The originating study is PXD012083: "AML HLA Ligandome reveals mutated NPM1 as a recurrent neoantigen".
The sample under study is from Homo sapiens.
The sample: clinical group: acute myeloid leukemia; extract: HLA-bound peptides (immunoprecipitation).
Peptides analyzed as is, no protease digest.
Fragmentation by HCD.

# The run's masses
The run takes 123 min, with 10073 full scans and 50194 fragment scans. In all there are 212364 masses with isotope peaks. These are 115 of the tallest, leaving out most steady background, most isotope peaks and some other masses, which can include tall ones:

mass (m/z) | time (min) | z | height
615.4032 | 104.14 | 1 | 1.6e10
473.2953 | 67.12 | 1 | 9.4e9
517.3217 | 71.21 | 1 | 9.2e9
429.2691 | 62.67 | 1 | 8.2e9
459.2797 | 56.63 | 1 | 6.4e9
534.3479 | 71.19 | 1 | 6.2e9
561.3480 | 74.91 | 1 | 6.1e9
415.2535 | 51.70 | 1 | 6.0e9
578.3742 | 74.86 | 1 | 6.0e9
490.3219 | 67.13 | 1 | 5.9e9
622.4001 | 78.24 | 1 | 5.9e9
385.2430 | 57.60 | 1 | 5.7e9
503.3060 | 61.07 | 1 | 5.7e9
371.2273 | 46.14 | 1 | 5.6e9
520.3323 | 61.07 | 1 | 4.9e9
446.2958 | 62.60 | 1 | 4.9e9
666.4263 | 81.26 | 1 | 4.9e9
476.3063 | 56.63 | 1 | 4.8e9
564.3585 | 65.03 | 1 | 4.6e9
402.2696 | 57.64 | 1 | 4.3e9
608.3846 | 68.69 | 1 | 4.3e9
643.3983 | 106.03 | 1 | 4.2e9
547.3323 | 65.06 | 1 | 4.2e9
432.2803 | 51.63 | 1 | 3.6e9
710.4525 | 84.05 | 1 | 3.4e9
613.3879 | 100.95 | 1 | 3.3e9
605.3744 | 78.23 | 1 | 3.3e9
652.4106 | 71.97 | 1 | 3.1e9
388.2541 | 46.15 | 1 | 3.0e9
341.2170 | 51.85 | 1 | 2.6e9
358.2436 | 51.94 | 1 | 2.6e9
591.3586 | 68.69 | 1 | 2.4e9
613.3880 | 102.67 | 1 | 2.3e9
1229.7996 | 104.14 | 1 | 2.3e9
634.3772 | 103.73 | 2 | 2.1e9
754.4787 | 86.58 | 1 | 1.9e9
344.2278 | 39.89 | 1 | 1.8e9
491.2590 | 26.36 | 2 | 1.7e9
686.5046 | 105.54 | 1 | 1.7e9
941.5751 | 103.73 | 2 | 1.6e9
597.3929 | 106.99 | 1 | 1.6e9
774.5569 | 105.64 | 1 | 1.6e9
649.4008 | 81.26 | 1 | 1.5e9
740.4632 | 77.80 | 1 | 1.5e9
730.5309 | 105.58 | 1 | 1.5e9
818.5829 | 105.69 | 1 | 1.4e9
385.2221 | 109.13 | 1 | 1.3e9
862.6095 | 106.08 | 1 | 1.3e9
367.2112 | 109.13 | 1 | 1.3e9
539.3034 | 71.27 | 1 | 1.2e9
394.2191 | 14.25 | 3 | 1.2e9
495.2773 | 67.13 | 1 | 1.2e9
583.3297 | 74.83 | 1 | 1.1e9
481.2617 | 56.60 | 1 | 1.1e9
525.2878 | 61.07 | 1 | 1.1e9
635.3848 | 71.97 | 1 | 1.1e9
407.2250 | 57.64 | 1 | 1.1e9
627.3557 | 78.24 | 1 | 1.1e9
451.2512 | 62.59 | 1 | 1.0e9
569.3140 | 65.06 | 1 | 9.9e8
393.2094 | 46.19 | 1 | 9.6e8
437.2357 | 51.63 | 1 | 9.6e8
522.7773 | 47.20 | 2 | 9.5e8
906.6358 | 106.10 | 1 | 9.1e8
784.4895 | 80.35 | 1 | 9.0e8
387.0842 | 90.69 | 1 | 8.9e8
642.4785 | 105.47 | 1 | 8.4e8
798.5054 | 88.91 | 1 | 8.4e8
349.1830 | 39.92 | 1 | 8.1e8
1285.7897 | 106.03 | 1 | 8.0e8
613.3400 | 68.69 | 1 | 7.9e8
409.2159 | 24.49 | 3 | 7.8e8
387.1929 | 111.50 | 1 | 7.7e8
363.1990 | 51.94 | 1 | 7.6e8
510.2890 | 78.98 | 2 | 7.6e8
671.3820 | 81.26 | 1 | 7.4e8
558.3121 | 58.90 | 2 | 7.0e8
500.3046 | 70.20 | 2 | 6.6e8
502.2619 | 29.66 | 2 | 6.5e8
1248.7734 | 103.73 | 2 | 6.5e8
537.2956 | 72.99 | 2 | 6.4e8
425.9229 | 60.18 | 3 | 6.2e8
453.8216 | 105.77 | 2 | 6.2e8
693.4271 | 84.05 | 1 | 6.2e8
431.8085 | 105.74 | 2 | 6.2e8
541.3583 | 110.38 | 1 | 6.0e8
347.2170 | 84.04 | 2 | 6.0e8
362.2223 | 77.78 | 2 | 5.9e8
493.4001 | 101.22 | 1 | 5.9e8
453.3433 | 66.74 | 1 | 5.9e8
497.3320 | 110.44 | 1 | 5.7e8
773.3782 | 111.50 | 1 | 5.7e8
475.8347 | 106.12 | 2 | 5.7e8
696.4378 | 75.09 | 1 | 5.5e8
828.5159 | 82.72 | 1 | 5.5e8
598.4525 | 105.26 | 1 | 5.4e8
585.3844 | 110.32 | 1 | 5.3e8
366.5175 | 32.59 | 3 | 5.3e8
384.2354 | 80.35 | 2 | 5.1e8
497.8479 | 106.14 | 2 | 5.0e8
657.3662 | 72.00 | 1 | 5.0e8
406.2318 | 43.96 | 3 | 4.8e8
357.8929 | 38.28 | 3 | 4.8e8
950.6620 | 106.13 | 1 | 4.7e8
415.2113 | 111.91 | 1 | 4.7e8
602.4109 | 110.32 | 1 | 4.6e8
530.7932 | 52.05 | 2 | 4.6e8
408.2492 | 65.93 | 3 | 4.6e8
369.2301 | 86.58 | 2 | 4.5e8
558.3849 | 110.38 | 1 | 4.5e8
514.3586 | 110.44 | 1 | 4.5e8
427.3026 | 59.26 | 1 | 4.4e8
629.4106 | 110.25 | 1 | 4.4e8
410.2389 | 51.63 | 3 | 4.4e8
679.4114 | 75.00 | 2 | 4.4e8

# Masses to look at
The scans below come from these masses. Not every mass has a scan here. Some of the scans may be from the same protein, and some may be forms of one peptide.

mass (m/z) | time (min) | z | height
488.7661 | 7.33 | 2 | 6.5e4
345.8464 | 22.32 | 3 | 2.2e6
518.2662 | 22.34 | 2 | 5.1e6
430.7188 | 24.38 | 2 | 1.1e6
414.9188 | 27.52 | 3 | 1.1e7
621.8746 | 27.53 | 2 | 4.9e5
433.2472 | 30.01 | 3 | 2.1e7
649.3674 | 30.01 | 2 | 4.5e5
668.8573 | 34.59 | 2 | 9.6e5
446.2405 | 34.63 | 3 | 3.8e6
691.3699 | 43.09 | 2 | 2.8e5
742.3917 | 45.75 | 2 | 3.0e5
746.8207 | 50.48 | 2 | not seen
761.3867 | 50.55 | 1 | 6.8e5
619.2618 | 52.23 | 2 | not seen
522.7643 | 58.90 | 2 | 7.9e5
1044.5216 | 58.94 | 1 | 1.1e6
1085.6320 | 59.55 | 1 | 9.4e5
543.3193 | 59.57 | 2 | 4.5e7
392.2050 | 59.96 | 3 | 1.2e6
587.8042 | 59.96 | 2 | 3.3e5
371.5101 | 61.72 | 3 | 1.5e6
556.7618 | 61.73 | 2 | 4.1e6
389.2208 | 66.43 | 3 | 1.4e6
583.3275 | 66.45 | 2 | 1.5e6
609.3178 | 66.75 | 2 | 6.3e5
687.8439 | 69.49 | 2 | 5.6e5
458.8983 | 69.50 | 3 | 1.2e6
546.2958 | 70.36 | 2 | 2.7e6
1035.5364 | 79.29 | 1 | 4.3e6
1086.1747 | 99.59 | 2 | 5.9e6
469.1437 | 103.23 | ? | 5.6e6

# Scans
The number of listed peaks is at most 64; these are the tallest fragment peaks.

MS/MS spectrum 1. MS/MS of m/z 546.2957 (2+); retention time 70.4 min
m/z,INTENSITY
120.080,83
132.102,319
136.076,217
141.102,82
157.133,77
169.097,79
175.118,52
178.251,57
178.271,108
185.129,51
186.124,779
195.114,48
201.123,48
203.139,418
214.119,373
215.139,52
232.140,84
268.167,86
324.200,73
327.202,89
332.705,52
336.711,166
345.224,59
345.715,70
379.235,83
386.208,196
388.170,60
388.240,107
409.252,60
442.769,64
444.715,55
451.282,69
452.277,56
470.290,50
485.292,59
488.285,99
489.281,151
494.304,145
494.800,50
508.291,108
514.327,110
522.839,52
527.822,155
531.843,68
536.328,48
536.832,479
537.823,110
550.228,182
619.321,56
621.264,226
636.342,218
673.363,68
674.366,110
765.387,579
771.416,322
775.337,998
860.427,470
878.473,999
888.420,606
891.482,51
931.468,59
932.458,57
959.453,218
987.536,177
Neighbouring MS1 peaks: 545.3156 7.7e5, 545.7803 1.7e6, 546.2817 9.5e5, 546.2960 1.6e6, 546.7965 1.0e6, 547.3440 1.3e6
Possible peptides:
1) NVIEQYIGR, probability 0.99
Assigned peaks:
- 136.076: immonium Y
- 175.118: y1
- 186.124: a2
- 214.119: b2
- 232.140: y2
- 327.202: b3
- 345.224: y3
- 508.291: y4
- 619.321: y5-NH3
- 636.342: y5
- 765.387: y6
- 878.473: y7

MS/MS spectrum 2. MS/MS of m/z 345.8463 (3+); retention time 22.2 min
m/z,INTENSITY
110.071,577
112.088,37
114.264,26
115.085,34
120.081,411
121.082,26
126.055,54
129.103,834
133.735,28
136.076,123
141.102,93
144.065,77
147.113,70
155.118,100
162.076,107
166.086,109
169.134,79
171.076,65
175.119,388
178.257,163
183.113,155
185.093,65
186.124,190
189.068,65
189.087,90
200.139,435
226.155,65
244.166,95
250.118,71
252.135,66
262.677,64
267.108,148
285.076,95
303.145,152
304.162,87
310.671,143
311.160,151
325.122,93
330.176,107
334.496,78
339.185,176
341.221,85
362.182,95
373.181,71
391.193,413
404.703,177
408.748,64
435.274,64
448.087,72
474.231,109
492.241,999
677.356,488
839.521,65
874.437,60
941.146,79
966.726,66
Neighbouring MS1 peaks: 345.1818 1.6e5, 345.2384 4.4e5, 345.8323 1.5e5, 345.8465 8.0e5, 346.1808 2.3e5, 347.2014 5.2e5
Possible peptides:
1) NLMGKTSER, probability 0.99
Assigned peaks:
- 112.088: immonium R-NH3
- 171.076: internal TS-H2O
- 175.119: y1
- 186.124: internal GK
- 189.068: internal MG
- 189.087: internal TS
- 200.139: a2
- 304.162: y2
- 310.671: y5²⁺
- 330.176: y6-H2O²⁺
- 339.185: y6²⁺
- 373.181: y3-H2O
- 391.193: y3
- 404.703: y7²⁺
- 474.231: y4-H2O
- 492.241: y4
- 677.356: y6

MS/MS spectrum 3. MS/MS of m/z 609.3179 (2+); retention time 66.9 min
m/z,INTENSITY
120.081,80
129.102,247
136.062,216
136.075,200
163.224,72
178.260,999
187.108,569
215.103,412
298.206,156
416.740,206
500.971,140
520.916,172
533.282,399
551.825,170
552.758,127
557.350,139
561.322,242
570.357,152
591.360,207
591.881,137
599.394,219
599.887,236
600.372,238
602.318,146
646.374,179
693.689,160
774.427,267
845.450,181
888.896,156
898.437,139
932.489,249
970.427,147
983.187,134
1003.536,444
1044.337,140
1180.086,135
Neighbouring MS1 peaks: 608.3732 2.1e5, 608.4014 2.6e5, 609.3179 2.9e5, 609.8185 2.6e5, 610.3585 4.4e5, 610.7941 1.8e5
Possible peptides:
1) DVASAQLPNFR, probability 0.99
Assigned peaks:
- 120.081: immonium F
- 187.108: a2
- 215.103: b2
- 533.282: y4
- 646.374: y5
- 774.427: y6
- 845.450: y7
- 932.489: y8
- 1003.536: y9

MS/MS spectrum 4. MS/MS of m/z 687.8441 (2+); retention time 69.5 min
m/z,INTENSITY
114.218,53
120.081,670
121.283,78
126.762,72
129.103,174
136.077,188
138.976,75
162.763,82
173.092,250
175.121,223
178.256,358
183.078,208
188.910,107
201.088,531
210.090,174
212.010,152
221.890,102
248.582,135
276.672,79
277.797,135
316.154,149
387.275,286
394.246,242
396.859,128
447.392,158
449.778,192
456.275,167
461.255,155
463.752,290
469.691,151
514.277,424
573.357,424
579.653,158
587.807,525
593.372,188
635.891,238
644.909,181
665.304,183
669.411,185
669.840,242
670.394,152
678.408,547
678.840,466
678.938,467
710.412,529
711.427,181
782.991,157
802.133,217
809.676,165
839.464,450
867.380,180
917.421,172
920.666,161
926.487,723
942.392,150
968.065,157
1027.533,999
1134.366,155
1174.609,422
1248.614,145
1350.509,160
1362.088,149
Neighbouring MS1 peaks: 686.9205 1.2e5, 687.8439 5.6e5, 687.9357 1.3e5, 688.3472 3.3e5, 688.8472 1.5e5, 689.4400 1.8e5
Possible peptides:
1) EAFTSEHWLVR, probability 0.99
Assigned peaks:
- 120.081: immonium F
- 173.092: a2
- 175.121: y1
- 183.078: b2-H2O
- 201.088: b2
- 387.275: y3
- 463.752: y7²⁺
- 514.277: y8²⁺
- 573.357: y4
- 587.807: y9²⁺
- 678.840: parent-H2O²⁺
- 710.412: y5
- 839.464: y6
- 926.487: y7
- 1027.533: y8
- 1174.609: y9

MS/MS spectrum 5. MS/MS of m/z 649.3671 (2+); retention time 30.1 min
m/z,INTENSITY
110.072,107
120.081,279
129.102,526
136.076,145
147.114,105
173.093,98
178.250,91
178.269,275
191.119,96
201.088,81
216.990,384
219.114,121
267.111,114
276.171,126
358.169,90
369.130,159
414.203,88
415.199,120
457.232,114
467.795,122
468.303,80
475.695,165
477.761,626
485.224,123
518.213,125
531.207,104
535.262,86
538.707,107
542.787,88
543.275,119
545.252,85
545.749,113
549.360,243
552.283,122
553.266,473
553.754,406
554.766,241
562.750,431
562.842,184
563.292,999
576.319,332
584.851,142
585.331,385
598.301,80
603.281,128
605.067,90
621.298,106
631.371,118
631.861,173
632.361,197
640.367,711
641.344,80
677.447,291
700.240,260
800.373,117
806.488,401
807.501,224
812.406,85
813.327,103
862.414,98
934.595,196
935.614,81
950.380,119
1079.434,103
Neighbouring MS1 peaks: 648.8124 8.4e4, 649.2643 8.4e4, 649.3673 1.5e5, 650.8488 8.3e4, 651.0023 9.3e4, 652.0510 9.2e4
Possible peptides:
1) ESFKEKFVRK, probability 0.99
Assigned peaks:
- 120.081: immonium F
- 129.102: y1-H2O
- 147.114: y1
- 467.795: y7²⁺
- 549.360: y4
- 576.319: b9²⁺
- 584.851: y9²⁺
- 603.281: b5-H2O
- 621.298: b5
- 640.367: parent-H2O²⁺
- 677.447: y5
- 806.488: y6
- 934.595: y7

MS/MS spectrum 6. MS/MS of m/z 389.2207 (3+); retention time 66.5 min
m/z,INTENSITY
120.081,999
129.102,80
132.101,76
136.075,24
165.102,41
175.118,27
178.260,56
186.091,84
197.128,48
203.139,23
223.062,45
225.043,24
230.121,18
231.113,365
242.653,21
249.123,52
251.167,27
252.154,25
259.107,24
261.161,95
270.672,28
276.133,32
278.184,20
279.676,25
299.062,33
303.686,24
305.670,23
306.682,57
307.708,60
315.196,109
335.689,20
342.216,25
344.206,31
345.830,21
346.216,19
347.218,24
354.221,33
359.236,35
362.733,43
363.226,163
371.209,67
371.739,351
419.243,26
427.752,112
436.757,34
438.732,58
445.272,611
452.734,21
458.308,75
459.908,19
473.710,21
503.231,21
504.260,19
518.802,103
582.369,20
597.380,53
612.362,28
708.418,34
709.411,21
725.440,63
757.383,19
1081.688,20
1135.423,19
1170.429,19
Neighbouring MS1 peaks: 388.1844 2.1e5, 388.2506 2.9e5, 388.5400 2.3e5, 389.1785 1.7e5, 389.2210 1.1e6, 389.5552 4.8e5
Possible peptides:
1) EFFQRVRAL, probability 0.99
Assigned peaks:
- 120.081: immonium F
- 132.101: y1
- 203.139: y2
- 249.123: a2
- 259.107: b2-H2O
- 276.133: internal FQ
- 307.708: y5²⁺
- 342.216: y3-NH3
- 359.236: y3
- 363.226: y6-NH3²⁺
- 371.739: y6²⁺
- 436.757: y7-NH3²⁺
- 445.272: y7²⁺
- 458.308: y4
- 518.802: y8²⁺
- 597.380: y5-NH3
- 725.440: y6-NH3

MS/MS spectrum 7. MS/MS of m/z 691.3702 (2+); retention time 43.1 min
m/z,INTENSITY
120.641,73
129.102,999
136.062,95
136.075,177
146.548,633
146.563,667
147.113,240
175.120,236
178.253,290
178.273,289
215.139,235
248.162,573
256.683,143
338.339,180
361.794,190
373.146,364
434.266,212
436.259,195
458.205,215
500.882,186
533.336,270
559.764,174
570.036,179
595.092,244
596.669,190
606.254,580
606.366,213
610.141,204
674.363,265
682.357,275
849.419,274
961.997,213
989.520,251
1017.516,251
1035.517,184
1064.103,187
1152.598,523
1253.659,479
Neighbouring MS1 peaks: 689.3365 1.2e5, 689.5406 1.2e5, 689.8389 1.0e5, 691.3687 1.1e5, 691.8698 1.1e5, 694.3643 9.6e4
Possible peptides:
1) KTYNNLDVSVTK, probability 0.99
Assigned peaks:
- 129.102: y1-H2O
- 136.075: immonium Y
- 147.113: y1
- 248.162: y2
- 434.266: y4
- 533.336: y5
- 682.357: parent-H2O²⁺
- 849.419: b7
- 989.520: y9
- 1017.516: b9-H2O
- 1035.517: b9
- 1152.598: y10
- 1253.659: y11

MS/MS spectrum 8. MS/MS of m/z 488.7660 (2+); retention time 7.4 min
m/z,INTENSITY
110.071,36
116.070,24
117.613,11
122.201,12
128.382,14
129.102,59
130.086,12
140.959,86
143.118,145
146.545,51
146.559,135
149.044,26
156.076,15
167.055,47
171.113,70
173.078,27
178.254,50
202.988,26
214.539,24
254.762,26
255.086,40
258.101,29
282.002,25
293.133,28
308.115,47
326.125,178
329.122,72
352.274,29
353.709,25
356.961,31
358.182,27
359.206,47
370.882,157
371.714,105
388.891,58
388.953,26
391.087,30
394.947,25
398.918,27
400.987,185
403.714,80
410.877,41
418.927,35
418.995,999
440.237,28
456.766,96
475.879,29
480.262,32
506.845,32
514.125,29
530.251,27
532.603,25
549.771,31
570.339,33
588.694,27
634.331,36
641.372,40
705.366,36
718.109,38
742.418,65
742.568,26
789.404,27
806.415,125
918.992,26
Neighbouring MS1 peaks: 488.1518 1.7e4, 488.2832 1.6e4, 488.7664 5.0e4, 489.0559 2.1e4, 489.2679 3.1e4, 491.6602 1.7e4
Possible peptides:
1) AVTAM(+15.99)KSRP, probability 0.95
Assigned peaks:
- 116.070: y1
- 143.118: a2
- 171.113: b2
- 359.206: y3
- 371.714: y7-CH4SO²⁺
- 403.714: y7²⁺
- 456.766: parent-CH4SO²⁺
- 480.262: parent-NH3²⁺
- 570.339: y5-CH4SO
- 634.331: y5
- 641.372: y6-CH4SO
- 705.366: b7
- 742.418: y7-CH4SO
- 789.404: y7-NH3
- 806.415: y7

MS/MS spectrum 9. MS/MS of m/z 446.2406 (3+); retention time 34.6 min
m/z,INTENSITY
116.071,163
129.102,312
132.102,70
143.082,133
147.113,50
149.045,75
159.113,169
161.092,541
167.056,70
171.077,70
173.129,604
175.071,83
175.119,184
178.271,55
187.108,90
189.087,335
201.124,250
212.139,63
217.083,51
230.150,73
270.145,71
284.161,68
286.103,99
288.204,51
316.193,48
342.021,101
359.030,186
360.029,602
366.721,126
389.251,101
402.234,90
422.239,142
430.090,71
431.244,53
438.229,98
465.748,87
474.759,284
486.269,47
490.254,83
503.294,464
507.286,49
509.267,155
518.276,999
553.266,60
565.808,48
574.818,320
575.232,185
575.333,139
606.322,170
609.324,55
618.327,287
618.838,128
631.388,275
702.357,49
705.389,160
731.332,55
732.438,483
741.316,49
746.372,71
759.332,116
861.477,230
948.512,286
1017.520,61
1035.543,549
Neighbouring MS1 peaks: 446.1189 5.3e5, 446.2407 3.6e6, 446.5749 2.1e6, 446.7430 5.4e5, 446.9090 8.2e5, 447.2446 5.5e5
Possible peptides:
1) TSISSETKNTLR, probability 0.99
Assigned peaks:
- 161.092: a2
- 171.077: b2-H2O
- 173.129: internal SI-CO
- 175.071: internal SS
- 175.119: y1
- 189.087: b2
- 201.124: internal SI
- 212.139: internal TK-H2O
- 217.083: internal SE
- 230.150: internal TK
- 284.161: b3-H2O
- 288.204: y2
- 366.721: y6²⁺
- 389.251: y3
- 422.239: y7-H2O²⁺
- 431.244: y7²⁺
- 474.759: y8²⁺
- 486.269: y4-NH3
- 503.294: y4
- 509.267: y9-H2O²⁺
- 518.276: y9²⁺
- 565.808: y10-H2O²⁺
- 574.818: y10²⁺
- 609.324: y11-H2O²⁺
- 631.388: y5
- 732.438: y6
- 861.477: y7
- 948.512: y8
- 1035.543: y9

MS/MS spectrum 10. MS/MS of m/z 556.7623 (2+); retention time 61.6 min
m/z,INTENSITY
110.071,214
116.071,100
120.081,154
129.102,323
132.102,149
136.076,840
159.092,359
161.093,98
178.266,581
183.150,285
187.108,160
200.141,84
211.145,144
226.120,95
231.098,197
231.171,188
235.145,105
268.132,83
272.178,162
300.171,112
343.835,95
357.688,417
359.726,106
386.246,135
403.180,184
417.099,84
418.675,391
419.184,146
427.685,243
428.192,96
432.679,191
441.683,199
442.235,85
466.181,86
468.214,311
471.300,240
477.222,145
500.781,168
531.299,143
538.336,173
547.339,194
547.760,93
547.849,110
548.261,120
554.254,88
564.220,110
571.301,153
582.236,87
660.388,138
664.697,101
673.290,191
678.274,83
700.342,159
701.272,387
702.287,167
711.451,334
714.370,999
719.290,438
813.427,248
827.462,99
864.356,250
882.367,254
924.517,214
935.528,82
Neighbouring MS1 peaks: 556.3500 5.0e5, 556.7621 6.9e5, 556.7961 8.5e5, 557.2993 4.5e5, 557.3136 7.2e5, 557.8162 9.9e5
Possible peptides:
1) EEWHHYVL, probability 0.90
Assigned peaks:
- 110.071: immonium H
- 132.102: y1
- 136.076: immonium Y
- 159.092: immonium W
- 231.098: a2
- 231.171: y2
- 432.679: b6-H2O²⁺
- 441.683: b6²⁺
- 531.299: y4
- 547.760: parent-H2O²⁺
- 548.261: parent-NH3²⁺
- 564.220: b4-H2O
- 582.236: b4
- 701.272: b5-H2O
- 719.290: b5
- 864.356: b6-H2O
- 882.367: b6

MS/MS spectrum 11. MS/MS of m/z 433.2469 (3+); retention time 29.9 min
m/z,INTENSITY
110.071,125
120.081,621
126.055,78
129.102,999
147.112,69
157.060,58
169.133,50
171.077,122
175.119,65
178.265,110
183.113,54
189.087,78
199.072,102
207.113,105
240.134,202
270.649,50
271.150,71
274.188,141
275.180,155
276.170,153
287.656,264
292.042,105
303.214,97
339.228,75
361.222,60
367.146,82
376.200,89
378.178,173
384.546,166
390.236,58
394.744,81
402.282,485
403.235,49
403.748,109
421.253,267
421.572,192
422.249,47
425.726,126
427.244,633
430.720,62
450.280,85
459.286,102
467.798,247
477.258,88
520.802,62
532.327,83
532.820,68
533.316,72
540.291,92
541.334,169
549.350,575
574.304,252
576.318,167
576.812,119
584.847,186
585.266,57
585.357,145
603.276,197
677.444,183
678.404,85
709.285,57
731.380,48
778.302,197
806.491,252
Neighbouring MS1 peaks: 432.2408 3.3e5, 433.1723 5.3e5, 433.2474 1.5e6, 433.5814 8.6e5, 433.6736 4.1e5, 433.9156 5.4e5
The same neutral mass as scan 5, in a different charge state and at about the same time. Recurring here: scan 5's b9²⁺, y1, y4, y5, y6, y7²⁺ and y9²⁺.
Possible peptides:
1) ESFKEKFVRK, probability 0.99
Assigned peaks:
- 120.081: immonium F
- 129.102: y1-H2O
- 147.112: y1
- 189.087: a2
- 199.072: b2-H2O
- 275.180: y4²⁺
- 276.170: internal FK
- 303.214: y2
- 339.228: y5²⁺
- 361.222: y8³⁺
- 390.236: y9³⁺
- 394.744: y6-H2O²⁺
- 402.282: y3
- 403.748: y6²⁺
- 427.244: parent-H2O³⁺
- 459.286: y7-NH3²⁺
- 467.798: y7²⁺
- 532.327: y4-NH3
- 532.820: y8-NH3²⁺
- 541.334: y8²⁺
- 549.350: y4
- 576.318: b9²⁺
- 584.847: y9²⁺
- 603.276: b5-H2O
- 677.444: y5
- 731.380: b6-H2O
- 806.491: y6

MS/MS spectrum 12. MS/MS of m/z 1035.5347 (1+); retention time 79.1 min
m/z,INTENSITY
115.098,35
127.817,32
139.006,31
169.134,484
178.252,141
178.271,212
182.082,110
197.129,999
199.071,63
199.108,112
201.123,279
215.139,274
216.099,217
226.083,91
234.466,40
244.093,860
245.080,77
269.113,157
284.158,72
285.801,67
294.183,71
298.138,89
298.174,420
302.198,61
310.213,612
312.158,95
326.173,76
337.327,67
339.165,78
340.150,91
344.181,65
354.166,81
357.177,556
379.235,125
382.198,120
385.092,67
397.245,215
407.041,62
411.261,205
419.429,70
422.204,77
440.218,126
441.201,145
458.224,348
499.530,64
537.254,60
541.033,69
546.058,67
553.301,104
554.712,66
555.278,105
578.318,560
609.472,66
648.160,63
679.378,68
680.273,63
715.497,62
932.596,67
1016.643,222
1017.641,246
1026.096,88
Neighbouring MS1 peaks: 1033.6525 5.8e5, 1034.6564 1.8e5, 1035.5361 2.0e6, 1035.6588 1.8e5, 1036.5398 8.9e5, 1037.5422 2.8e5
Possible peptides:
1) NEITPVLSY, probability 0.99
Assigned peaks:
- 182.082: y1
- 216.099: a2
- 244.093: b2
- 269.113: y2
- 298.174: internal TPV
- 310.213: internal PVL
- 326.173: internal EIT-H2O
- 344.181: internal EIT
- 357.177: b3
- 382.198: y3
- 397.245: internal PVLS
- 411.261: internal ITPV
- 440.218: b4-H2O
- 441.201: b4-NH3
- 458.224: b4
- 555.278: b5
- 578.318: y5

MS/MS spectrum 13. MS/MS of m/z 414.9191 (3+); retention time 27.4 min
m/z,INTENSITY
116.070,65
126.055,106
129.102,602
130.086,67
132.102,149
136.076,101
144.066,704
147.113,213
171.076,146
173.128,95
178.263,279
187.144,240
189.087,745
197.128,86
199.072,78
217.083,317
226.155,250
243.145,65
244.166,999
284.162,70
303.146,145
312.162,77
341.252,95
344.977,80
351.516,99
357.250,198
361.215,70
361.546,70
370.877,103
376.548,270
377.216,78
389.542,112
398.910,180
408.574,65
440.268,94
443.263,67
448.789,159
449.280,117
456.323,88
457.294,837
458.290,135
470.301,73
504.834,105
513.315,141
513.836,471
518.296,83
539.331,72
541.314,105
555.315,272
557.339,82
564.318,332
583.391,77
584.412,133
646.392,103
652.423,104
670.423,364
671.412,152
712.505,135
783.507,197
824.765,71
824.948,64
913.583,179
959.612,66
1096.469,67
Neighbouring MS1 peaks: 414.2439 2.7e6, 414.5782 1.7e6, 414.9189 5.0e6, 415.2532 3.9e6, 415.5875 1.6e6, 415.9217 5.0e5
Possible peptides:
1) DTISNKKVLPK, probability 0.99
Assigned peaks:
- 129.102: y1-H2O
- 130.086: y1-NH3
- 147.113: y1
- 189.087: a2
- 199.072: b2-H2O
- 217.083: b2
- 226.155: y2-H2O
- 244.166: y2
- 341.252: internal KVL
- 357.250: y3
- 443.263: internal ISNK
- 456.323: y4
- 457.294: y8²⁺
- 504.834: y9-H2O²⁺
- 513.836: y9²⁺
- 584.412: y5
- 712.505: y6
- 913.583: y8

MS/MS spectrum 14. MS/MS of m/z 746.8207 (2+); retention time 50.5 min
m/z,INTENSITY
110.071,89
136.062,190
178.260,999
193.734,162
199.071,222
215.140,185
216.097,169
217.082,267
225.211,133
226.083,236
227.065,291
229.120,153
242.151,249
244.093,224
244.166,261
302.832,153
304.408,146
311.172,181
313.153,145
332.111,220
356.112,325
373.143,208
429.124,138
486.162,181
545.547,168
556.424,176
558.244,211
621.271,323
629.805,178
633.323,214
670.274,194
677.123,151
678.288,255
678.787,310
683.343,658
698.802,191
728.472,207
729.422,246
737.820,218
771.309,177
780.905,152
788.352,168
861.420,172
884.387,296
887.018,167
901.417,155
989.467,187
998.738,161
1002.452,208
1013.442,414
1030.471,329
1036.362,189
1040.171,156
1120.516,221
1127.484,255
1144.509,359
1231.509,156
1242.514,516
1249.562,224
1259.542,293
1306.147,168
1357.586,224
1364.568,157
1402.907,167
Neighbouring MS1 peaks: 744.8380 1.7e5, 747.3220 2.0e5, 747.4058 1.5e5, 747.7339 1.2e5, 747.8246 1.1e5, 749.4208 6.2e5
Possible peptides:
1) QDEMQRLENDNT, probability 0.99
Assigned peaks:
- 216.097: a2
- 217.082: y2-NH3
- 226.083: b2-H2O
- 227.065: b2-NH3
- 244.093: b2
- 332.111: y3-NH3
- 356.112: b3-NH3
- 373.143: b3
- 486.162: b4-H2O
- 621.271: b10-H2O²⁺
- 678.288: b11-H2O²⁺
- 678.787: b11-NH3²⁺
- 737.820: parent-H2O²⁺
- 771.309: b6-NH3
- 788.352: b6
- 861.420: y7
- 884.387: b7-NH3
- 901.417: b7
- 989.467: y8
- 1013.442: b8-NH3
- 1030.471: b8
- 1120.516: y9
- 1127.484: b9-NH3
- 1144.509: b9
- 1242.514: b10-NH3
- 1249.562: y10
- 1259.542: b10
- 1364.568: y11

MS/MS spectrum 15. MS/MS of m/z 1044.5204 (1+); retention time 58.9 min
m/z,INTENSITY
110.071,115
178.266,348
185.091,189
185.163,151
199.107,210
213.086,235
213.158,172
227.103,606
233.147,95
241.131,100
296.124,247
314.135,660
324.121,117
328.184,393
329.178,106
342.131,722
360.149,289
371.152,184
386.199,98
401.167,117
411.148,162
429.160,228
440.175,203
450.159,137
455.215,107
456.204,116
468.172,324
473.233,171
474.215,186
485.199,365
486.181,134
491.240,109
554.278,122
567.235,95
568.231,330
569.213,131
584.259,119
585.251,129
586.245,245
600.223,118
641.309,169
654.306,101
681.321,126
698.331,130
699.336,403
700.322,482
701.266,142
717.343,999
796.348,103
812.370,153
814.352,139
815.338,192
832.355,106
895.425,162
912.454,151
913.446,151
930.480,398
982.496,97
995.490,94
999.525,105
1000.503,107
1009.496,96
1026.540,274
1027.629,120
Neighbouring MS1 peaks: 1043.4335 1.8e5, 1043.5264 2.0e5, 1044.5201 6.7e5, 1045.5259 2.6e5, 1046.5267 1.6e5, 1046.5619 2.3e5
Possible peptides:
1) VIDPESGNTL, probability 0.99
Assigned peaks:
- 185.163: a2
- 213.158: b2
- 233.147: y2
- 296.124: internal PES-H2O
- 314.135: internal PES
- 328.184: b3
- 329.178: y3-H2O
- 360.149: internal SGNT
- 371.152: internal PESG
- 386.199: y4-H2O
- 429.160: internal DPES
- 473.233: y5-H2O
- 474.215: y5-NH3
- 491.240: y5
- 554.278: b5
- 586.245: internal PESGNT
- 641.309: b6
- 698.331: b7
- 717.343: y7
- 812.370: b8
- 814.352: y8-H2O
- 815.338: y8-NH3
- 832.355: y8

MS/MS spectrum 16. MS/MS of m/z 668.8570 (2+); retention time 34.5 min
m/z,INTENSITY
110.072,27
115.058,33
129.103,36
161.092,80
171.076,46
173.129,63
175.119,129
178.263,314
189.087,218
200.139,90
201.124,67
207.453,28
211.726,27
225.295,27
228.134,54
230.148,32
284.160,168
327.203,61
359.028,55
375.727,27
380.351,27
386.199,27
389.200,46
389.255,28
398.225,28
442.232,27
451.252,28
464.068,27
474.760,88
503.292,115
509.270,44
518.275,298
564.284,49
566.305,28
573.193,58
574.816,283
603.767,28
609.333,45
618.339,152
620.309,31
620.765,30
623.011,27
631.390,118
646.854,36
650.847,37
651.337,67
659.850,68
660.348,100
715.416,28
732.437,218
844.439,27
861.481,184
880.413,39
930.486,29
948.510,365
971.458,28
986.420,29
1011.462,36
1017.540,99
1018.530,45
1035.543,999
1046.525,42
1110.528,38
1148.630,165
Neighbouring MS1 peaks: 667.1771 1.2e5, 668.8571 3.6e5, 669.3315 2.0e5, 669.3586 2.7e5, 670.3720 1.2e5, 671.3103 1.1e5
The same neutral mass as scan 9, in a different charge state and at about the same time. The peaks in common include that scan's y5, y6, y7, y8, y8²⁺, y9, y9²⁺ and y10²⁺.
Possible peptides:
1) TSISSETKNTLR, probability 0.99
Assigned peaks:
- 161.092: a2
- 171.076: b2-H2O
- 173.129: internal SI-CO
- 175.119: y1
- 189.087: b2
- 201.124: internal SI
- 230.148: internal TK
- 284.160: b3-H2O
- 389.200: b4
- 389.255: y3
- 474.760: y8²⁺
- 503.292: y4
- 509.270: y9-H2O²⁺
- 518.275: y9²⁺
- 566.305: y10-NH3²⁺
- 574.816: y10²⁺
- 609.333: y11-H2O²⁺
- 618.339: y11²⁺
- 631.390: y5
- 659.850: parent-H2O²⁺
- 660.348: parent-NH3²⁺
- 715.416: y6-NH3
- 732.437: y6
- 861.481: y7
- 948.510: y8
- 1017.540: y9-H2O
- 1035.543: y9
- 1148.630: y10

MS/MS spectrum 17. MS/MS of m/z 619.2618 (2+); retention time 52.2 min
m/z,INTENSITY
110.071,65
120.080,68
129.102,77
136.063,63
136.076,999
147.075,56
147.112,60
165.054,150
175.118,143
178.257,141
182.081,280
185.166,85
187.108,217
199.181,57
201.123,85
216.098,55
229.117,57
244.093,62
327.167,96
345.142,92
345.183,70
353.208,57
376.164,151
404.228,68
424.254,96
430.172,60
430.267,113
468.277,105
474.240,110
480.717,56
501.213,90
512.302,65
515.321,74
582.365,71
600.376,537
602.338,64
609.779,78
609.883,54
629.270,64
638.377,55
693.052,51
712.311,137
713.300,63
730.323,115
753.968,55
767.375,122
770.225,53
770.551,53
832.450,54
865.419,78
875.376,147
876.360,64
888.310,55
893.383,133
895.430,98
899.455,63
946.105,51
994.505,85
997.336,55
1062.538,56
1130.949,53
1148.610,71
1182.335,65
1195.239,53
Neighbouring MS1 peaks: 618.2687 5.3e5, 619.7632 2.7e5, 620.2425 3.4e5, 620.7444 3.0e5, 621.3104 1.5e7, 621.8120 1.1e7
Possible peptides:
1) YEHAQTYYY, probability 0.99
Assigned peaks:
- 110.071: immonium H
- 136.076: immonium Y
- 182.081: y1
- 345.142: y2
- 430.172: b3
- 501.213: b4
- 629.270: b5
- 712.311: b6-H2O
- 713.300: b6-NH3
- 730.323: b6
- 875.376: b7-H2O
- 876.360: b7-NH3
- 893.383: b7

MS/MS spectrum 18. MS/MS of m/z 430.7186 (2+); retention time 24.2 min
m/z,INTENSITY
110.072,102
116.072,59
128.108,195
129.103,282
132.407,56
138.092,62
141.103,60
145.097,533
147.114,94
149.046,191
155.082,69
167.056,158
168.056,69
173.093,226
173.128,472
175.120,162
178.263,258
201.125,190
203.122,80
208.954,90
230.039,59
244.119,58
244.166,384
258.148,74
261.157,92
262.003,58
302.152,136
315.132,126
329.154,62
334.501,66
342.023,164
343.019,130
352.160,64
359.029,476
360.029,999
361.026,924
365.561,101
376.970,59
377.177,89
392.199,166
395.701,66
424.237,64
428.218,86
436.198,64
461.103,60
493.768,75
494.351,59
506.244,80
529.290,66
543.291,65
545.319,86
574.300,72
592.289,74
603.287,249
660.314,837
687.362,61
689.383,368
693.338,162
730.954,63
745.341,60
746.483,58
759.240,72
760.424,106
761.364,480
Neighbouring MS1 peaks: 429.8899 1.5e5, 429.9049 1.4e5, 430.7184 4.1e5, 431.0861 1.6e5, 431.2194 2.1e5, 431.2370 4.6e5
Possible peptides:
1) VTGPNMGGK, probability 0.99
Assigned peaks:
- 129.103: y1-H2O
- 147.114: y1
- 173.128: a2
- 201.125: b2
- 258.148: b3
- 261.157: y3
- 302.152: y6²⁺
- 392.199: y4
- 506.244: y5
- 603.287: y6
- 660.314: y7
- 761.364: y8

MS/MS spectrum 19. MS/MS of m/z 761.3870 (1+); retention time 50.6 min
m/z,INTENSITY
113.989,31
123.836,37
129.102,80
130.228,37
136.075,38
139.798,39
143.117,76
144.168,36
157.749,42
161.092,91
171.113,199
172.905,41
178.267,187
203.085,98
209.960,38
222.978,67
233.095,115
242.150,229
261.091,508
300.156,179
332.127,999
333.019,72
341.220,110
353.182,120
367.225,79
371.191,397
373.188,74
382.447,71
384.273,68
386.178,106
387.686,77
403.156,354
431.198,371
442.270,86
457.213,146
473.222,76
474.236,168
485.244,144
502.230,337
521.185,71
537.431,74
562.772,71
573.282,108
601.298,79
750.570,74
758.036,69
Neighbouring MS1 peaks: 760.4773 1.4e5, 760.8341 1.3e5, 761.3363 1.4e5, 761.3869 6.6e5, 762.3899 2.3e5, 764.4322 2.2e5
Possible peptides:
1) MEAVAVAA, probability 0.90
Assigned peaks:
- 161.092: y2
- 233.095: a2
- 242.150: y3-H2O
- 261.091: b2
- 300.156: internal EAV
- 332.127: b3
- 341.220: internal AVAV
- 371.191: internal EAVA
- 431.198: b4
- 474.236: a5
- 502.230: b5
- 601.298: b6

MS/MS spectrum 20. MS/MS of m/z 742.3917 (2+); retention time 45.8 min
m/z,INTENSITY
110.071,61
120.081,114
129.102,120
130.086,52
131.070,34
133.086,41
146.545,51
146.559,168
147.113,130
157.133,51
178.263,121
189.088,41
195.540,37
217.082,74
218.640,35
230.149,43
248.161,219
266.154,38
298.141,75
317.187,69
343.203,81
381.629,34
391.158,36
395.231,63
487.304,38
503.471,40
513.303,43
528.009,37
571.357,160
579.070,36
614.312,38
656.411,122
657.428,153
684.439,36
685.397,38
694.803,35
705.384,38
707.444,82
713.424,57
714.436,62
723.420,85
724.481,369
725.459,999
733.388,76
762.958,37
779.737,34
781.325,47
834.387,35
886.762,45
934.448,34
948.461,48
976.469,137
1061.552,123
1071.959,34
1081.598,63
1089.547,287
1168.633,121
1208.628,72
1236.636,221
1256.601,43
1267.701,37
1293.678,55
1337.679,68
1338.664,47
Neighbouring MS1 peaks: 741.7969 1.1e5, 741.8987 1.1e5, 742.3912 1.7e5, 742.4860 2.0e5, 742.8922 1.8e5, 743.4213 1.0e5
Possible peptides:
1) DTVSTTRSGAIFTK, probability 0.99
Assigned peaks:
- 120.081: immonium F
- 129.102: y1-H2O
- 130.086: y1-NH3
- 147.113: y1
- 189.088: a2
- 217.082: b2
- 230.149: y2-H2O
- 248.161: y2
- 298.141: b3-H2O
- 395.231: y3
- 705.384: y7-H2O
- 733.388: parent-H2O²⁺
- 976.469: b10
- 1061.552: a11
- 1081.598: y10
- 1089.547: b11
- 1168.633: y11
- 1208.628: a12
- 1236.636: b12
- 1267.701: y12
- 1337.679: b13

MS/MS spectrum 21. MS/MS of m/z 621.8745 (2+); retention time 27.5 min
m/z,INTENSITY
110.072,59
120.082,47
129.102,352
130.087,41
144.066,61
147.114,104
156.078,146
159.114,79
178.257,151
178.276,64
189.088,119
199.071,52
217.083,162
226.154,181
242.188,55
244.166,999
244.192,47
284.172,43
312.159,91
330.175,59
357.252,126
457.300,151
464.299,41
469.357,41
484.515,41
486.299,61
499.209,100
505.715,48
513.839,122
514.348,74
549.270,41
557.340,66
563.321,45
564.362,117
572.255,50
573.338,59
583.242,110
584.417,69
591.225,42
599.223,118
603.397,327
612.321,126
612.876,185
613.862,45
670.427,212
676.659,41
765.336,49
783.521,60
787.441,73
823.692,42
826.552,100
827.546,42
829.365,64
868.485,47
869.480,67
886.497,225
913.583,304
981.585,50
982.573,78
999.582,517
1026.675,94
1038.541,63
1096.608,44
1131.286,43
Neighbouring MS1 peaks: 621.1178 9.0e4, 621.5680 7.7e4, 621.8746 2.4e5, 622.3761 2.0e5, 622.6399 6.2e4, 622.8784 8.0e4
Same neutral mass as scan 13, in a different charge state and at about the same time. Recurring here: that scan's b2, y1, y2, y3, y5, y8, y8²⁺ and y9²⁺.
Possible peptides:
1) DTISNKKVLPK, probability 0.99
Assigned peaks:
- 129.102: y1-H2O
- 130.087: y1-NH3
- 147.114: y1
- 189.088: a2
- 199.071: b2-H2O
- 217.083: b2
- 226.154: y2-H2O
- 244.166: y2
- 312.159: b3-H2O
- 330.175: b6²⁺
- 357.252: y3
- 457.300: y8²⁺
- 513.839: y9²⁺
- 564.362: y10²⁺
- 584.417: y5
- 612.876: parent-H2O²⁺
- 787.441: b7
- 826.552: y7
- 868.485: b8-H2O
- 869.480: b8-NH3
- 886.497: b8
- 913.583: y8
- 981.585: b9-H2O
- 982.573: b9-NH3
- 999.582: b9
- 1026.675: y9

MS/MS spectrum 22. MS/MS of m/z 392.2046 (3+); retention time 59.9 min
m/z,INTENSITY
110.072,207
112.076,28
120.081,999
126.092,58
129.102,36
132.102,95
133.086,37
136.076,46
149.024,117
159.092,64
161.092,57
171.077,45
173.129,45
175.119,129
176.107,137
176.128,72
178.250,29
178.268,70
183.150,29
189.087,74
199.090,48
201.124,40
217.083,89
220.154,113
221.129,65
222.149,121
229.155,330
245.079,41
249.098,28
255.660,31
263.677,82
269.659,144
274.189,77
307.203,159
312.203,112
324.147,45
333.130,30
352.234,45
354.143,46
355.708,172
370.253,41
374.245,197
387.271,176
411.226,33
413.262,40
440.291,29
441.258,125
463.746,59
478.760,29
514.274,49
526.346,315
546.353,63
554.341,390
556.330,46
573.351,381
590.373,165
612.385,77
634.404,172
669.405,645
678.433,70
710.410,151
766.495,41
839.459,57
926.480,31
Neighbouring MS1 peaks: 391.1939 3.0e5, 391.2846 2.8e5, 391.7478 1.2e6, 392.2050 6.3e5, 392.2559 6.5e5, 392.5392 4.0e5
Against scan 4, this peptide measures about 200.08 Da lighter. Shared peaks include that scan's y1, y3, y4, y5, y6, y7, y7²⁺ and y8²⁺.
Possible peptides:
1) FTSEHWLVR, probability 0.99
Assigned peaks:
- 110.072: immonium H
- 120.081: immonium F
- 159.092: immonium W
- 175.119: y1
- 221.129: a2
- 274.189: y2
- 354.143: internal SEH
- 355.708: y5²⁺
- 387.271: y3
- 411.226: y6-H2O²⁺
- 463.746: y7²⁺
- 514.274: y8²⁺
- 556.330: y4-NH3
- 573.351: y4
- 710.410: y5
- 839.459: y6
- 926.480: y7

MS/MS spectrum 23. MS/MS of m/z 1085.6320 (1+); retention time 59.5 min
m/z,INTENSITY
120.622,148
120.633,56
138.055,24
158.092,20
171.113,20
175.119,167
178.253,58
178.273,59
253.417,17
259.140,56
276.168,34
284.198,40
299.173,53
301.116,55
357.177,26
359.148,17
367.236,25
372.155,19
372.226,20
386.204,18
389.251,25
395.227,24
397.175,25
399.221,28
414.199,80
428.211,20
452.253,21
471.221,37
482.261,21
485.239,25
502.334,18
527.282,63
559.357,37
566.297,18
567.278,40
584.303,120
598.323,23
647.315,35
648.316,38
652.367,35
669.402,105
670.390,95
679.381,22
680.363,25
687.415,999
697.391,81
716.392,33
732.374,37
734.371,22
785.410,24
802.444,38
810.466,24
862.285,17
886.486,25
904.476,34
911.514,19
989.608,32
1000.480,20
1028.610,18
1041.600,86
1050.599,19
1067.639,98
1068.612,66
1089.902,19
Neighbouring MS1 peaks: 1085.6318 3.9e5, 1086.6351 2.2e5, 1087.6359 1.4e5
Possible peptides:
1) AVIDQGLITR, probability 0.99
Assigned peaks:
- 171.113: b2
- 175.119: y1
- 276.168: y2
- 284.198: b3
- 299.173: internal QGL
- 301.116: internal DQG
- 357.177: internal IDQ
- 389.251: y3
- 399.221: b4
- 414.199: internal IDQG
- 502.334: y4
- 527.282: b5
- 559.357: y5
- 566.297: b6-H2O
- 567.278: b6-NH3
- 584.303: b6
- 669.402: y6-H2O
- 670.390: y6-NH3
- 679.381: b7-H2O
- 680.363: b7-NH3
- 687.415: y6
- 697.391: b7
- 785.410: y7-NH3
- 802.444: y7
- 810.466: b8
- 911.514: b9
- 1067.639: parent-H2O
- 1068.612: parent-NH3

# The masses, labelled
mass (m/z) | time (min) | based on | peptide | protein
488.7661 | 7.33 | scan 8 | AVTAM(+15.99)KSRP | HIGD2A
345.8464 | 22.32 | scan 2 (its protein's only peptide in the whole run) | NLMGKTSER | TCF12 (rests on one peptide)
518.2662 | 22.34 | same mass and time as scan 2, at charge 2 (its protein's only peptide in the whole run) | NLMGKTSER | TCF12 (rests on one peptide)
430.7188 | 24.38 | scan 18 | VTGPNMGGK | MSH6
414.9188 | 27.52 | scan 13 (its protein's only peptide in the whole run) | DTISNKKVLPK | DTX3L (rests on one peptide)
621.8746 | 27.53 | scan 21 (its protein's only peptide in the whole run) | DTISNKKVLPK | DTX3L (rests on one peptide)
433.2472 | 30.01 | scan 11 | ESFKEKFVRK | HIGD2A
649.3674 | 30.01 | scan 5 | ESFKEKFVRK | HIGD2A
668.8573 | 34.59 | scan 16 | TSISSETKNTLR | MSH6
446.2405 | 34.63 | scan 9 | TSISSETKNTLR | MSH6
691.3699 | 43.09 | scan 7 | KTYNNLDVSVTK | PRKAG1
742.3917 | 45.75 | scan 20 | DTVSTTRSGAIFTK | MSH6
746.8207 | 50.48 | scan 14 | QDEMQRLENDNT | MMS22L
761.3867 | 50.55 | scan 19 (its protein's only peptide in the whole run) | MEAVAVAA | NAGLU (rests on one peptide)
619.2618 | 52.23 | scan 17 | YEHAQTYYY | TRAPPC11
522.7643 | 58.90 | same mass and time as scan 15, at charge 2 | VIDPESGNTL | PRKAG1
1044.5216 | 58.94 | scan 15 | VIDPESGNTL | PRKAG1
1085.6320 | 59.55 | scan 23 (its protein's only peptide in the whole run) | AVIDQGLITR | C11orf98 (rests on one peptide)
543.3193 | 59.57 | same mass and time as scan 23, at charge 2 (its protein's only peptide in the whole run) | AVIDQGLITR | C11orf98 (rests on one peptide)
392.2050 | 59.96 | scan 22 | FTSEHWLVR | STT3B
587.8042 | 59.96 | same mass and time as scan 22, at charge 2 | FTSEHWLVR | STT3B
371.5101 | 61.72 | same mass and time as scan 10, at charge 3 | EEWHHYVL | CLSTN1
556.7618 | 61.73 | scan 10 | EEWHHYVL | CLSTN1
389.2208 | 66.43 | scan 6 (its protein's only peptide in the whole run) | EFFQRVRAL | MAP1S (rests on one peptide)
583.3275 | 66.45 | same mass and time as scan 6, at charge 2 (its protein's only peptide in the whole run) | EFFQRVRAL | MAP1S (rests on one peptide)
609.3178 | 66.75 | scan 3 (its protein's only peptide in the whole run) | DVASAQLPNFR | SPOUT1 (rests on one peptide)
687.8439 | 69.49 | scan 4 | EAFTSEHWLVR | STT3B
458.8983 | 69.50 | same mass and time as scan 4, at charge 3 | EAFTSEHWLVR | STT3B
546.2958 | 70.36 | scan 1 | NVIEQYIGR | MMS22L
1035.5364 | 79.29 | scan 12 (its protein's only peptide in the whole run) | NEITPVLSY | SLC19A1 (rests on one peptide)
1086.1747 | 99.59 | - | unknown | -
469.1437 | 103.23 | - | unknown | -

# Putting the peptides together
- Scans 1 and 14: 2 peptides of Protein MMS22-like (MMS22L, Q6ZRQ5). These scans cover residues 1025-1033 and 1232-1243 of its 1243 residues.
- Scans 4 and 22: 2 peptides of Dolichyl-diphosphooligosaccharide--protein glycosyltransferase subunit STT3B (STT3B, Q8TCJ2). These scans cover residues 758-768 of its 826 residues.
- Scans 5, 8 and 11: 2 peptides of HIG1 domain family member 2A, mitochondrial (HIGD2A, Q9BW72). These scans cover residues 33-42 and 98-106 of its 106 residues.
- Scans 7 and 15: 2 peptides of 5'-AMP-activated protein kinase subunit gamma-1 (PRKAG1, P54619). These scans cover residues 155-164 and 253-264 of its 331 residues.
- Scans 9, 16, 18 and 20: 3 peptides of DNA mismatch repair protein Msh6 (MSH6, P52701). These scans cover residues 327-338, 715-728 and 1132-1140 of its 1360 residues.